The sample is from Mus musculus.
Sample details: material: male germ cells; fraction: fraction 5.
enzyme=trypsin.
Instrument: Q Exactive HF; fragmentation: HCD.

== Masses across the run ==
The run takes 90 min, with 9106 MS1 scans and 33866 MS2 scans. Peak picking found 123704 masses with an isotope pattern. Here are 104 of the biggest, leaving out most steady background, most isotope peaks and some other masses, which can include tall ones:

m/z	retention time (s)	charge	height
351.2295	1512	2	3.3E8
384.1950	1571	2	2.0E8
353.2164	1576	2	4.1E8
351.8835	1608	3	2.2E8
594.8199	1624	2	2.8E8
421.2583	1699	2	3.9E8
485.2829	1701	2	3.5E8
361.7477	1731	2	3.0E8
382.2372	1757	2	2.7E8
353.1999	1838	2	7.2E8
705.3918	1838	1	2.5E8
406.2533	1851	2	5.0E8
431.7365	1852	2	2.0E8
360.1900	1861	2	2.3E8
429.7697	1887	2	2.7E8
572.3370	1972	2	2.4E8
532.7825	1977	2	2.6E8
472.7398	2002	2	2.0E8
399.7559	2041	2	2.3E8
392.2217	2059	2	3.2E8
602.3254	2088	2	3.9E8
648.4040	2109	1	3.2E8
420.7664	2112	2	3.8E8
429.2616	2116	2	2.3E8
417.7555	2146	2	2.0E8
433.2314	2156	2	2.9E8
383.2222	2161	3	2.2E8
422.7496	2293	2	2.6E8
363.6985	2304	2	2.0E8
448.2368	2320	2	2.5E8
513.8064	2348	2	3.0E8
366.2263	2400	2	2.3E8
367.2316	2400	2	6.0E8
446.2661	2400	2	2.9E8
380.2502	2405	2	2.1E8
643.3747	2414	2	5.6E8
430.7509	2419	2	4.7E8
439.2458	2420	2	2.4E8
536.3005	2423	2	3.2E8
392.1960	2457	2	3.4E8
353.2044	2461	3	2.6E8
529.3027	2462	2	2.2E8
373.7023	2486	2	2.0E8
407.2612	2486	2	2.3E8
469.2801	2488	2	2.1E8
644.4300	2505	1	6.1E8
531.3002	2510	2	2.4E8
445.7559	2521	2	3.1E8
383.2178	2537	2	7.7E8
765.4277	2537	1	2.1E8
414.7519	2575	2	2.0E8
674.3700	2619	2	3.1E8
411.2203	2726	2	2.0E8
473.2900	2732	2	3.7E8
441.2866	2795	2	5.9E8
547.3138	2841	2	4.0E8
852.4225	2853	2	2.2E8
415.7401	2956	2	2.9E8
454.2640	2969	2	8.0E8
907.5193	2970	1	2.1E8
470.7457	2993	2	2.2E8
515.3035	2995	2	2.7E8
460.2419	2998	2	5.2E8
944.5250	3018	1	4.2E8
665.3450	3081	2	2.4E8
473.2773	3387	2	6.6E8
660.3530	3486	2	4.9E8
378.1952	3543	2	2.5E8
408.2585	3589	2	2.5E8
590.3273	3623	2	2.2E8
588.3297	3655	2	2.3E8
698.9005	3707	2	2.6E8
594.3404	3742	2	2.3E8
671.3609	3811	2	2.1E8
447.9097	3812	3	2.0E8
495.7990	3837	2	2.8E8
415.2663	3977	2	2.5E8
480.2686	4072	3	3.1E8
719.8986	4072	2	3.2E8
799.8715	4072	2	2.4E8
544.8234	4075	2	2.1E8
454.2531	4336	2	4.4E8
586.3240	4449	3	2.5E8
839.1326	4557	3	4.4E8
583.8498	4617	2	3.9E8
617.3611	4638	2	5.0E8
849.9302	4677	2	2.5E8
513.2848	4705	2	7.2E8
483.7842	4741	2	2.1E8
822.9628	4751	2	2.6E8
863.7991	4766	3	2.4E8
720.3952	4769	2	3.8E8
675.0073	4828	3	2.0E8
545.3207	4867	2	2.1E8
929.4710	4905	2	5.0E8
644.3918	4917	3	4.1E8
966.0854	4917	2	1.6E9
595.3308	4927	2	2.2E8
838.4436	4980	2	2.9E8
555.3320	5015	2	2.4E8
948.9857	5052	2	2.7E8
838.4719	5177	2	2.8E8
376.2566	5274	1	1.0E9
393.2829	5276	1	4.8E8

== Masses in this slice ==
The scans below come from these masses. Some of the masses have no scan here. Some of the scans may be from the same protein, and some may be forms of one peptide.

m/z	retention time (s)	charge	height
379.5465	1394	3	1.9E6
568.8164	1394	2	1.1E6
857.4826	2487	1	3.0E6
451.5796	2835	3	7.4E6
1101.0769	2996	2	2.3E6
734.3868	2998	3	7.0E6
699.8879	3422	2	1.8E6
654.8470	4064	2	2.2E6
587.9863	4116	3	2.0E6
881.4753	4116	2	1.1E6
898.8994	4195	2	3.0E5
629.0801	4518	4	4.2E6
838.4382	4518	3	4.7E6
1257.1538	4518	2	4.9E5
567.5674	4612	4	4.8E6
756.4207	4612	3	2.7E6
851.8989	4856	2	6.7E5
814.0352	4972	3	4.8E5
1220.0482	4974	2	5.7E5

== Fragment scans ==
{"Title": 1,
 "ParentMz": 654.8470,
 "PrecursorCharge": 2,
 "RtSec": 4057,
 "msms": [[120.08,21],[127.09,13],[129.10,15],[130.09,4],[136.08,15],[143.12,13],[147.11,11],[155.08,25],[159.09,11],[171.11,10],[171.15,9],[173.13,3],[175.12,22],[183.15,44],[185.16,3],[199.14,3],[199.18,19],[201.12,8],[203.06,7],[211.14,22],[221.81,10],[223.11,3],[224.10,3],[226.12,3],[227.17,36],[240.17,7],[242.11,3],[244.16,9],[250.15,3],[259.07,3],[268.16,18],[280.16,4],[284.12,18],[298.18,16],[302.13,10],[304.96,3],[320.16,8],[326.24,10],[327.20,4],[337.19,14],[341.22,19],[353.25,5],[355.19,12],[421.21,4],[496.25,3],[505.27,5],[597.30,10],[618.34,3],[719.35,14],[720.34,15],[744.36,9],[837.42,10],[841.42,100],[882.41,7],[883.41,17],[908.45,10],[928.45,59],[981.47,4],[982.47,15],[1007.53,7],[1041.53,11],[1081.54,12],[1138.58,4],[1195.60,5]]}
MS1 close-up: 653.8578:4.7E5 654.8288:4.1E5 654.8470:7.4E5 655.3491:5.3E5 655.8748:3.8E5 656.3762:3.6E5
Rank 1: IGPLSPFTSAYR
Estimated probability: 0.99
Assigned peaks: [(175.12, "y1"), (496.25, "y4"), (597.30, "y5"), (744.36, "y6"), (841.42, "y7"), (421.21, "y7 2+"), (928.45, "y8"), (1041.53, "y9"), (1138.58, "y10"), (1195.60, "y11"), (171.11, "b2"), (268.16, "b3"), (250.15, "b3-H2O"), (143.12, "a2"), (240.17, "a3"), (280.16, "internal-PLS-H2O"), (298.18, "internal-PLS"), (355.19, "internal-GPLS"), (120.08, "imm(F)"), (136.08, "imm(Y)")]

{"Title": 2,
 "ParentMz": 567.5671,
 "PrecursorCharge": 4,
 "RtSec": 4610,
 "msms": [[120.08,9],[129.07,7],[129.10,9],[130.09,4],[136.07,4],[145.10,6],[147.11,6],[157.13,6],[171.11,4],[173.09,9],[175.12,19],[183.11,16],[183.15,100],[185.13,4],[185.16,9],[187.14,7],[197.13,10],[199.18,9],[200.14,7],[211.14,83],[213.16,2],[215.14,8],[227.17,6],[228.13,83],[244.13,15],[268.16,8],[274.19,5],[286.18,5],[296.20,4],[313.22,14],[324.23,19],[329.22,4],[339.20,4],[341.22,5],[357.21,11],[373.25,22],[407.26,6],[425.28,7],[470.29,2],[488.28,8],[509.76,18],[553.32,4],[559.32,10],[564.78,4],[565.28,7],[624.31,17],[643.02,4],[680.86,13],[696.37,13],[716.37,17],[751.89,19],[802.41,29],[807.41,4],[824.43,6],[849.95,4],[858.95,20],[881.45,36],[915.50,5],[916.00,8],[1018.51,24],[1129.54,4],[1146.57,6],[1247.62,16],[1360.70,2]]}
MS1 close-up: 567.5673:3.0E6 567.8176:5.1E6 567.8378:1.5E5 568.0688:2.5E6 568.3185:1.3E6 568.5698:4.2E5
Rank 1: AGVLPLLTAAITQHGQHADVVR
Estimated probability: 0.99
Assigned peaks: [(175.12, "y1"), (274.19, "y2"), (373.25, "y3"), (488.28, "y4"), (559.32, "y5"), (696.37, "y6"), (824.43, "y7"), (881.45, "y8"), (1018.51, "y9"), (509.76, "y9 2+"), (1146.57, "y10"), (1247.62, "y11"), (624.31, "y11 2+"), (1360.70, "y12"), (680.86, "y12 2+"), (716.37, "y13 2+"), (751.89, "y14 2+"), (802.41, "y15 2+"), (858.95, "y16 2+"), (915.50, "y17 2+"), (643.02, "y18 3+"), (129.07, "b2"), (228.13, "b3"), (341.22, "b4"), (807.41, "y7-NH3"), (1129.54, "y10-NH3"), (564.78, "y10-H2O 2+"), (565.28, "y10-NH3 2+"), (849.95, "y16-H2O 2+"), (200.14, "a3"), (313.22, "a4"), (145.10, "internal-TA-CO"), (157.13, "internal-AI-CO"), (173.09, "internal-TA"), (183.15, "internal-LP-CO"), (185.13, "internal-AI"), (185.16, "internal-VL-CO"), (187.14, "internal-LT-CO"), (197.13, "internal-LT-H2O"), (199.18, "internal-LL-CO"), (211.14, "internal-LP"), (213.16, "internal-VL"), (215.14, "internal-LT"), (227.17, "internal-LL"), (244.13, "internal-TAA"), (268.16, "internal-LTA-H2O"), (286.18, "internal-LTA"), (324.23, "internal-LPL"), (357.21, "internal-LTAA"), (425.28, "internal-PLLT"), (916.00, "y17 2+ M+1")]

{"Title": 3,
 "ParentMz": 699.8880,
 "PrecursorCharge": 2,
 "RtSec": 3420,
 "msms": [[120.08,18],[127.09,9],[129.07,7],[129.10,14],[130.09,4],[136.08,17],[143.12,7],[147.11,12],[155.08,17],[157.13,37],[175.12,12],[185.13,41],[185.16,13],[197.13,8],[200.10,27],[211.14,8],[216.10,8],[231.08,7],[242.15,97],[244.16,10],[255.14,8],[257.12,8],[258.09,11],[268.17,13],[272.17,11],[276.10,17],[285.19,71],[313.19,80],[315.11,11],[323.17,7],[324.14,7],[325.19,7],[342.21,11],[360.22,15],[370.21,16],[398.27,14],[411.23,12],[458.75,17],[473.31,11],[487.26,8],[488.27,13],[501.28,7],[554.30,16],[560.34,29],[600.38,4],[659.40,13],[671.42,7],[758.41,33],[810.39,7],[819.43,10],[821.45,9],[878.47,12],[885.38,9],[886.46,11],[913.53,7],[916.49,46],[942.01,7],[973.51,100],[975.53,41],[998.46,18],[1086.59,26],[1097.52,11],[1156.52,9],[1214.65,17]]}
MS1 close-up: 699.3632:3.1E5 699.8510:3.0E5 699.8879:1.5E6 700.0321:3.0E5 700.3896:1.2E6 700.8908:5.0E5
Rank 1: IAGAIGPC(cam)VSLNVK
Estimated probability: 0.99
Assigned peaks: [(147.11, "y1"), (360.22, "y3"), (473.31, "y4"), (560.34, "y5"), (659.40, "y6"), (819.43, "y7"), (916.49, "y8"), (458.75, "y8 2+"), (973.51, "y9"), (487.26, "y9 2+"), (1086.59, "y10"), (1214.65, "y12"), (185.13, "b2"), (242.15, "b3"), (313.19, "b4"), (129.10, "y1-H2O"), (130.09, "y1-NH3"), (342.21, "y3-H2O"), (157.13, "a2"), (285.19, "a4"), (127.09, "internal-GP-CO"), (129.07, "internal-AG"), (155.08, "internal-GP"), (200.10, "internal-AGA"), (258.09, "internal-PC(cam)"), (268.17, "internal-IGP"), (315.11, "internal-GPC(cam)")]

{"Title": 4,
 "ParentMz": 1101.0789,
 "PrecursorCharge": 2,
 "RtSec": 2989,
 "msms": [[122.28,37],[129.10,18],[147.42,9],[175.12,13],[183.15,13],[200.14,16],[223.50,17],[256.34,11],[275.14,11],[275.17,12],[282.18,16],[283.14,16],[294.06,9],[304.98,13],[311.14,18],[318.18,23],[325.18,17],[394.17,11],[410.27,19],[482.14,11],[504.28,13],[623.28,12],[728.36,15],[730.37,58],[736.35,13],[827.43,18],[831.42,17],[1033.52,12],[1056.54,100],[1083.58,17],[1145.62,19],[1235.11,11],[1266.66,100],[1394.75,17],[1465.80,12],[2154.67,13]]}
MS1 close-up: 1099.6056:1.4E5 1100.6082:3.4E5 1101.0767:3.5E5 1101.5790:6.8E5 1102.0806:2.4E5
Rank 1: FYTNPIAKPIPQTPESVGNK
Estimated probability: 0.99
Assigned peaks: [(318.18, "y3"), (504.28, "y5"), (730.37, "y7"), (831.42, "y8"), (1056.54, "y10"), (1266.66, "y12"), (1394.75, "y13"), (1465.80, "y14"), (311.14, "b2"), (623.28, "b5"), (1145.62, "b10"), (129.10, "y1-H2O"), (394.17, "b3-H2O"), (283.14, "a2"), (200.14, "internal-AK"), (282.18, "internal-PIA"), (325.18, "internal-NPI"), (410.27, "internal-PIAK")]

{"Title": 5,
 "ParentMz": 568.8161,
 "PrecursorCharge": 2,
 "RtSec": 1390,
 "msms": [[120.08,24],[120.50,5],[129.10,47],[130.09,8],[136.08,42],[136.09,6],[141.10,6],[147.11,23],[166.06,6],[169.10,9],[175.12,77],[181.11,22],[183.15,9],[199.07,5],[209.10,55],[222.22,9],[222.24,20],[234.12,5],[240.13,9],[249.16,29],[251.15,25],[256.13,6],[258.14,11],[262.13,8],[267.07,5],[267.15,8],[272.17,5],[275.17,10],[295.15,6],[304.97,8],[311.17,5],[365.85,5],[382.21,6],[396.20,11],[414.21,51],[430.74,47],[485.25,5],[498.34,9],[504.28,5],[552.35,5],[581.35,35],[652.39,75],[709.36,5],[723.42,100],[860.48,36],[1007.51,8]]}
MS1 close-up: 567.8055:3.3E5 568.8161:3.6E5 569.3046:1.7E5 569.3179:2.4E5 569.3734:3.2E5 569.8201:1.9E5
Rank 1: YIHAAGVIHR
Estimated probability: 0.99
Assigned peaks: [(175.12, "y1"), (581.35, "y5"), (652.39, "y6"), (723.42, "y7"), (860.48, "y8"), (430.74, "y8 2+"), (414.21, "b3"), (485.25, "b4"), (295.15, "y2-NH3"), (396.20, "b3-H2O"), (249.16, "a2"), (181.11, "internal-HA-CO"), (209.10, "internal-HA"), (251.15, "internal-IH"), (136.08, "imm(Y)")]

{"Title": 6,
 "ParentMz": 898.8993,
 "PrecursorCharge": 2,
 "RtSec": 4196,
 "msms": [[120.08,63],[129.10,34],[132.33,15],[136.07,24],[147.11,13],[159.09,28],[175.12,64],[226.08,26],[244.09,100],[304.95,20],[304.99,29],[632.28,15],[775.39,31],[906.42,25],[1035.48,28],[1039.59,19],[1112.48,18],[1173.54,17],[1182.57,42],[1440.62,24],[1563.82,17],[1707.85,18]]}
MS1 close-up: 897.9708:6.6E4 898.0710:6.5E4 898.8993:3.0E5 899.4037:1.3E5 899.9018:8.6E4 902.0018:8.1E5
Rank 1: ENIEEFEMGTEEAIR
Estimated probability: 0.99
Assigned peaks: [(175.12, "y1"), (775.39, "y7"), (906.42, "y8"), (1035.48, "y9"), (1440.62, "y12"), (244.09, "b2"), (226.08, "b2-H2O"), (120.08, "imm(F)")]

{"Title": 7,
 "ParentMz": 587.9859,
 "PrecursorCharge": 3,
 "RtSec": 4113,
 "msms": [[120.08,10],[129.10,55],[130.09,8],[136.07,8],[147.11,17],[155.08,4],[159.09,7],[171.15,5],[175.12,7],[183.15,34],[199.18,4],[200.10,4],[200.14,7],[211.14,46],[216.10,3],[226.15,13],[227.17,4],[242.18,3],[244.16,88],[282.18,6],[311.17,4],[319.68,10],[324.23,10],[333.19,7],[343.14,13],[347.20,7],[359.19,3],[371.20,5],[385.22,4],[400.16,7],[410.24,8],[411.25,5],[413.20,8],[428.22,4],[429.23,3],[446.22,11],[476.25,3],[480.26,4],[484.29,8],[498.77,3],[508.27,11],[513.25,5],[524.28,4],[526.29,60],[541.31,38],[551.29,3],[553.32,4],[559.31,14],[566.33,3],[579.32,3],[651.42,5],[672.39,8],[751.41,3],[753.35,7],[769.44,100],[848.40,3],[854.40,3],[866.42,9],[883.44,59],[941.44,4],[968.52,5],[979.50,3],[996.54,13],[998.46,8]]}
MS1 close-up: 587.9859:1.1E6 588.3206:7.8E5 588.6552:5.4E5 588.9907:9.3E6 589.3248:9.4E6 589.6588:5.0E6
Rank 1: LKPLAQIGSTSDAFWK
Estimated probability: 0.90
Assigned peaks: [(147.11, "y1"), (333.19, "y2"), (480.26, "y3"), (551.29, "y4"), (753.35, "y6"), (854.40, "y7"), (941.44, "y8"), (998.46, "y9"), (242.18, "b2"), (651.42, "b6"), (129.10, "y1-H2O"), (130.09, "y1-NH3"), (120.08, "imm(F)"), (159.09, "imm(W)")]

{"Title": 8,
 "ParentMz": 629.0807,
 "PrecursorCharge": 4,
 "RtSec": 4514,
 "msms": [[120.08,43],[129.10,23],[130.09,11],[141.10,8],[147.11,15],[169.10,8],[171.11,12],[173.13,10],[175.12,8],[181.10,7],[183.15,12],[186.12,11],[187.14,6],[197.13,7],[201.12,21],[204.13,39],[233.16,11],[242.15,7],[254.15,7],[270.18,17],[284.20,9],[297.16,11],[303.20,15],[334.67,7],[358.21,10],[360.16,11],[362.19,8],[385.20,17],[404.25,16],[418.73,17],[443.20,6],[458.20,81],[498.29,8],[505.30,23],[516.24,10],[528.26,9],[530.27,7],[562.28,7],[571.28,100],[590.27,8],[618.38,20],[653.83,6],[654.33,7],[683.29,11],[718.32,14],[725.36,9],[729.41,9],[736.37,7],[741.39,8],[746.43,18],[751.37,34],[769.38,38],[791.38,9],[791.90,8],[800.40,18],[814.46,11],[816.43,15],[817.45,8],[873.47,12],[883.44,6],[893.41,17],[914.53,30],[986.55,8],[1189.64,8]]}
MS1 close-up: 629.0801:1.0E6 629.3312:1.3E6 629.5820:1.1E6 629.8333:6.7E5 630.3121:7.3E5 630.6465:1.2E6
Rank 1: DRADLPTLGFTHFQPAQLTTVGK
Estimated probability: 0.99
Assigned peaks: [(147.11, "y1"), (204.13, "y2"), (303.20, "y3"), (404.25, "y4"), (505.30, "y5"), (618.38, "y6"), (746.43, "y7"), (914.53, "y9"), (1189.64, "y11"), (816.43, "y15 2+"), (458.20, "b4"), (571.28, "b5"), (334.67, "b6 2+"), (769.38, "b7"), (736.37, "b13 2+"), (800.40, "b14 2+"), (129.10, "y1-H2O"), (130.09, "y1-NH3"), (186.12, "y2-H2O"), (729.41, "y7-NH3"), (751.37, "b7-H2O"), (653.83, "b12-H2O 2+"), (741.39, "a7"), (141.10, "internal-PA-CO"), (169.10, "internal-PA"), (171.11, "internal-LG"), (173.13, "internal-TV-CO"), (201.12, "internal-TV"), (242.15, "internal-QL"), (297.16, "internal-QPA"), (443.20, "internal-GFTH"), (120.08, "imm(F)"), (654.33, "b12-H2O 2+ M+1")]

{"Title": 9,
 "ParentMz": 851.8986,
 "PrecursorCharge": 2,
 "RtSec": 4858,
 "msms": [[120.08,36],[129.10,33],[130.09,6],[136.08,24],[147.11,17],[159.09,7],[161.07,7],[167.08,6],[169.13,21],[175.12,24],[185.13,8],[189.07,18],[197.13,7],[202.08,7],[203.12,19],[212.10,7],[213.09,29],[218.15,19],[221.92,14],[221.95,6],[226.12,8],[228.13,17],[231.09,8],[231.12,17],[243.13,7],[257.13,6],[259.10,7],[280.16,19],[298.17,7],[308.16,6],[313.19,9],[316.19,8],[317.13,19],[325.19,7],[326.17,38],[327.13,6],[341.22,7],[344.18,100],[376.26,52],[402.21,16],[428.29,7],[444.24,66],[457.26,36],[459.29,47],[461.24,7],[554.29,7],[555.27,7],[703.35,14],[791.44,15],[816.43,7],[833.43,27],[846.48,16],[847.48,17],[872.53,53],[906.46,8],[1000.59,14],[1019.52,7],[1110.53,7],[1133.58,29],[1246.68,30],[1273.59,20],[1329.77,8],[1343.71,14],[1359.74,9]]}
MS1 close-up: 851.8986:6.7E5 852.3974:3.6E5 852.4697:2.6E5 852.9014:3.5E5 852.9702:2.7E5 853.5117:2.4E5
Rank 1: GMAGIYYMLMQPEAK
Estimated probability: 0.99
Assigned peaks: [(147.11, "y1"), (218.15, "y2"), (444.24, "y4"), (703.35, "y6"), (816.43, "y7"), (1110.53, "y9"), (1273.59, "y10"), (189.07, "b2"), (317.13, "b4"), (129.10, "y1-H2O"), (130.09, "y1-NH3"), (554.29, "y5-H2O"), (555.27, "y5-NH3"), (161.07, "a2"), (136.08, "imm(Y)")]

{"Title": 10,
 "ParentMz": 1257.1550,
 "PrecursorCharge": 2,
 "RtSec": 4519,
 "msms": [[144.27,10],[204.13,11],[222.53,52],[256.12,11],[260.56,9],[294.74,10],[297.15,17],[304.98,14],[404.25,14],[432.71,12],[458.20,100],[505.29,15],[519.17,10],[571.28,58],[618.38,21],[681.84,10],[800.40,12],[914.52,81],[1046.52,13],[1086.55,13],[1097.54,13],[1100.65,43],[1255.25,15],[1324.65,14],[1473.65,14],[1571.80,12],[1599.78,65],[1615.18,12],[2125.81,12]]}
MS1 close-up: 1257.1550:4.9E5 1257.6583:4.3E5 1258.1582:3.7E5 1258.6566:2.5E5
Same neutral mass as scan 8, in a different charge state and at about the same time. Shared peaks include that scan's b4, b5, b14 2+, y2, y4, y5, y6 and y9.
Rank 1: DRADLPTLGFTHFQPAQLTTVGK
Estimated probability: 0.90
Assigned peaks: [(204.13, "y2"), (404.25, "y4"), (505.29, "y5"), (618.38, "y6"), (914.52, "y9"), (458.20, "b4"), (571.28, "b5"), (1086.55, "b10"), (1324.65, "b12"), (1599.78, "b14"), (800.40, "b14 2+"), (1046.52, "b19-H2O 2+"), (1097.54, "b20-NH3 2+"), (297.15, "internal-QPA")]

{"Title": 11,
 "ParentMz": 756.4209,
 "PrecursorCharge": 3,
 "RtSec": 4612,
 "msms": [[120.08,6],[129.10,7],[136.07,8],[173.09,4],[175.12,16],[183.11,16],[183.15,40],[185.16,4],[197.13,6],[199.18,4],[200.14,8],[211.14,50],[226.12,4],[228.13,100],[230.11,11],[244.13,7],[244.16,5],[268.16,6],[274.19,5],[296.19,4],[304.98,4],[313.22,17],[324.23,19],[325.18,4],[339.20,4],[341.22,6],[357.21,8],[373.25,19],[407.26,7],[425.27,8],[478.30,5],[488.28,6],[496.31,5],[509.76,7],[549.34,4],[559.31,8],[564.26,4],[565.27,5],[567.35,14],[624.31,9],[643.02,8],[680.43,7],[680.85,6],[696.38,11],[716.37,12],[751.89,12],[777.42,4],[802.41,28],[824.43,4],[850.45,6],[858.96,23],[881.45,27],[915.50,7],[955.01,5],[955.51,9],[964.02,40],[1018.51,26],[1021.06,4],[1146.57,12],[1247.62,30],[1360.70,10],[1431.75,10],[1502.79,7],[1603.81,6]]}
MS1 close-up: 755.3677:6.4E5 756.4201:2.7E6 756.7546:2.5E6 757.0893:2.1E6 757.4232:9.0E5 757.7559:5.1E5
The same neutral mass as scan 2, in a different charge state and at about the same time. Shared peaks include scan 2's y11 2+, y12, y12 2+, y13 2+, y14 2+, y15 2+, y16 2+ and y17 2+.
Rank 1: AGVLPLLTAAITQHGQHADVVR
Estimated probability: 0.99
Assigned peaks: [(175.12, "y1"), (274.19, "y2"), (373.25, "y3"), (488.28, "y4"), (559.31, "y5"), (696.38, "y6"), (824.43, "y7"), (881.45, "y8"), (1018.51, "y9"), (509.76, "y9 2+"), (1146.57, "y10"), (1247.62, "y11"), (624.31, "y11 2+"), (1360.70, "y12"), (680.85, "y12 2+"), (1431.75, "y13"), (716.37, "y13 2+"), (1502.79, "y14"), (751.89, "y14 2+"), (1603.81, "y15"), (802.41, "y15 2+"), (858.96, "y16 2+"), (915.50, "y17 2+"), (964.02, "y18 2+"), (228.13, "b3"), (341.22, "b4"), (565.27, "y10-NH3 2+"), (955.01, "y18-H2O 2+"), (955.51, "y18-NH3 2+"), (200.14, "a3"), (313.22, "a4"), (173.09, "internal-TA"), (183.15, "internal-LP-CO"), (211.14, "internal-LP"), (226.12, "internal-TAA-H2O"), (230.11, "internal-TQ"), (244.13, "internal-TAA"), (324.23, "internal-LPL"), (357.21, "internal-LTAA"), (425.27, "internal-PLLT"), (496.31, "internal-PLLTA"), (567.35, "internal-PLLTAA")]

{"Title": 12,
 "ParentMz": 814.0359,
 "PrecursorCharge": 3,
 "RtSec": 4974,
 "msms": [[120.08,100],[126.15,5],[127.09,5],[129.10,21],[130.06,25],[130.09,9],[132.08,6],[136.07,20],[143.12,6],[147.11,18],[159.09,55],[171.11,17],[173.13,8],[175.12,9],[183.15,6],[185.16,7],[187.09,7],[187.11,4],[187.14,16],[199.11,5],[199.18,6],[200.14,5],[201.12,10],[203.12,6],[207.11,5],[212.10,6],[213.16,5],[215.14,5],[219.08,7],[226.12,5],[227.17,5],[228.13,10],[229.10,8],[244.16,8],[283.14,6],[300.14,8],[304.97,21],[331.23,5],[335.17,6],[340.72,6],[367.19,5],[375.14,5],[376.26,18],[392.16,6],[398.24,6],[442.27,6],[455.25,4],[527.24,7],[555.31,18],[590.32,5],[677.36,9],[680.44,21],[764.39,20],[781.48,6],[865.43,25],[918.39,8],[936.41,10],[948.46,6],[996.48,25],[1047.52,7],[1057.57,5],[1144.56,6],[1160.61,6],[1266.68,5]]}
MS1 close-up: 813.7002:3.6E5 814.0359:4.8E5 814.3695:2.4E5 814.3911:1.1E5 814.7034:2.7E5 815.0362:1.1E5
Rank 1: VATGSEPMYWSSFMTSSMQLAK as its M+1 isotope
Estimated probability: 0.90
Assigned peaks: [(147.11, "y1"), (331.23, "y3"), (590.32, "y5"), (677.36, "y6"), (764.39, "y7"), (865.43, "y8"), (996.48, "y9"), (171.11, "b2"), (936.41, "b9"), (129.10, "y1-H2O"), (130.09, "y1-NH3"), (200.14, "y2-H2O"), (201.12, "y2-NH3"), (442.27, "y4-NH3"), (527.24, "b6-H2O"), (918.39, "b9-H2O"), (143.12, "a2"), (244.16, "a3"), (219.08, "internal-SM"), (229.10, "internal-PM"), (120.08, "imm(F)"), (136.07, "imm(Y)"), (159.09, "imm(W)")]

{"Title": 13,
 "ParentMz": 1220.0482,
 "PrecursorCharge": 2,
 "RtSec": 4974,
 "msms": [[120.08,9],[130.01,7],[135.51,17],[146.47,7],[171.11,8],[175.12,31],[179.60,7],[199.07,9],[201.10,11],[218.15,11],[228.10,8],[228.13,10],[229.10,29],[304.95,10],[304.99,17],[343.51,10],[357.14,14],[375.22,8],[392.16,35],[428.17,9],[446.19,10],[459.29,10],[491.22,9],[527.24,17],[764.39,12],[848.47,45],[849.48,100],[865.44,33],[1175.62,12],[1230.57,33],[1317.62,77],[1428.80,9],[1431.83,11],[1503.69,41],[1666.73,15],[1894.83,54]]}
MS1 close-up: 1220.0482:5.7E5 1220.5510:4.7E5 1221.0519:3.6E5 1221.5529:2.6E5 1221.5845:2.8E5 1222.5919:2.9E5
Rank 1: VATGSEPMYWSSFMTSSMQLAK
Estimated probability: 0.90
Assigned peaks: [(218.15, "y2"), (459.29, "y4"), (764.39, "y7"), (865.44, "y8"), (1230.57, "y11"), (1317.62, "y12"), (1503.69, "y13"), (1666.73, "y14"), (1894.83, "y16"), (171.11, "b2"), (527.24, "b6-H2O"), (201.10, "internal-PM-CO"), (229.10, "internal-PM"), (392.16, "internal-PMY"), (120.08, "imm(F)")]

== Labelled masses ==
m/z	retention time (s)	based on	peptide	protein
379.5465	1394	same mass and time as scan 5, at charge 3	YIHAAGVIHR	Mapk12
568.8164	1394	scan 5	YIHAAGVIHR	Mapk12
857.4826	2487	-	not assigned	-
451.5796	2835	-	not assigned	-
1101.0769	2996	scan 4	FYTNPIAKPIPQTPESVGNK	Nup98
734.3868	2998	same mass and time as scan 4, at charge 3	FYTNPIAKPIPQTPESVGNK	Nup98
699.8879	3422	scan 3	IAGAIGPC(cam)VSLNVK	Sec23b
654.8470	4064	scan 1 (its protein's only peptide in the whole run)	IGPLSPFTSAYR	Supt3 (rests on one peptide)
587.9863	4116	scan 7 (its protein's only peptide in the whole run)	LKPLAQIGSTSDAFWK	Ashwin (Q922M7) (rests on one peptide)
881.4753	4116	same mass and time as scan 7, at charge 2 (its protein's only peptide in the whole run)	LKPLAQIGSTSDAFWK	Ashwin (Q922M7) (rests on one peptide)
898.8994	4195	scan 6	ENIEEFEMGTEEAIR	Armc6
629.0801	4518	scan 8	DRADLPTLGFTHFQPAQLTTVGK	Adsl
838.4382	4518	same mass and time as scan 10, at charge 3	DRADLPTLGFTHFQPAQLTTVGK	Adsl
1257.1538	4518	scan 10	DRADLPTLGFTHFQPAQLTTVGK	Adsl
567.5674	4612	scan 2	AGVLPLLTAAITQHGQHADVVR	Armc6
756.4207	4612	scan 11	AGVLPLLTAAITQHGQHADVVR	Armc6
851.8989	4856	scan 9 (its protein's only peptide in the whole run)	GMAGIYYMLMQPEAK	Lancl2 (rests on one peptide)
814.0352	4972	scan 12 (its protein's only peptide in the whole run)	VATGSEPMYWSSFMTSSMQLAK as its M+1 isotope	Atg2b (rests on one peptide)
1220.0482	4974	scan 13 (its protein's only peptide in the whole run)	VATGSEPMYWSSFMTSSMQLAK	Atg2b (rests on one peptide)

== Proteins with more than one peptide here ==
- Scans 2, 6 and 11: 2 peptides of Armadillo repeat-containing protein 6 (Armc6, Q8BNU0). These scans cover residues 17-31 and 194-215 of its 468 residues.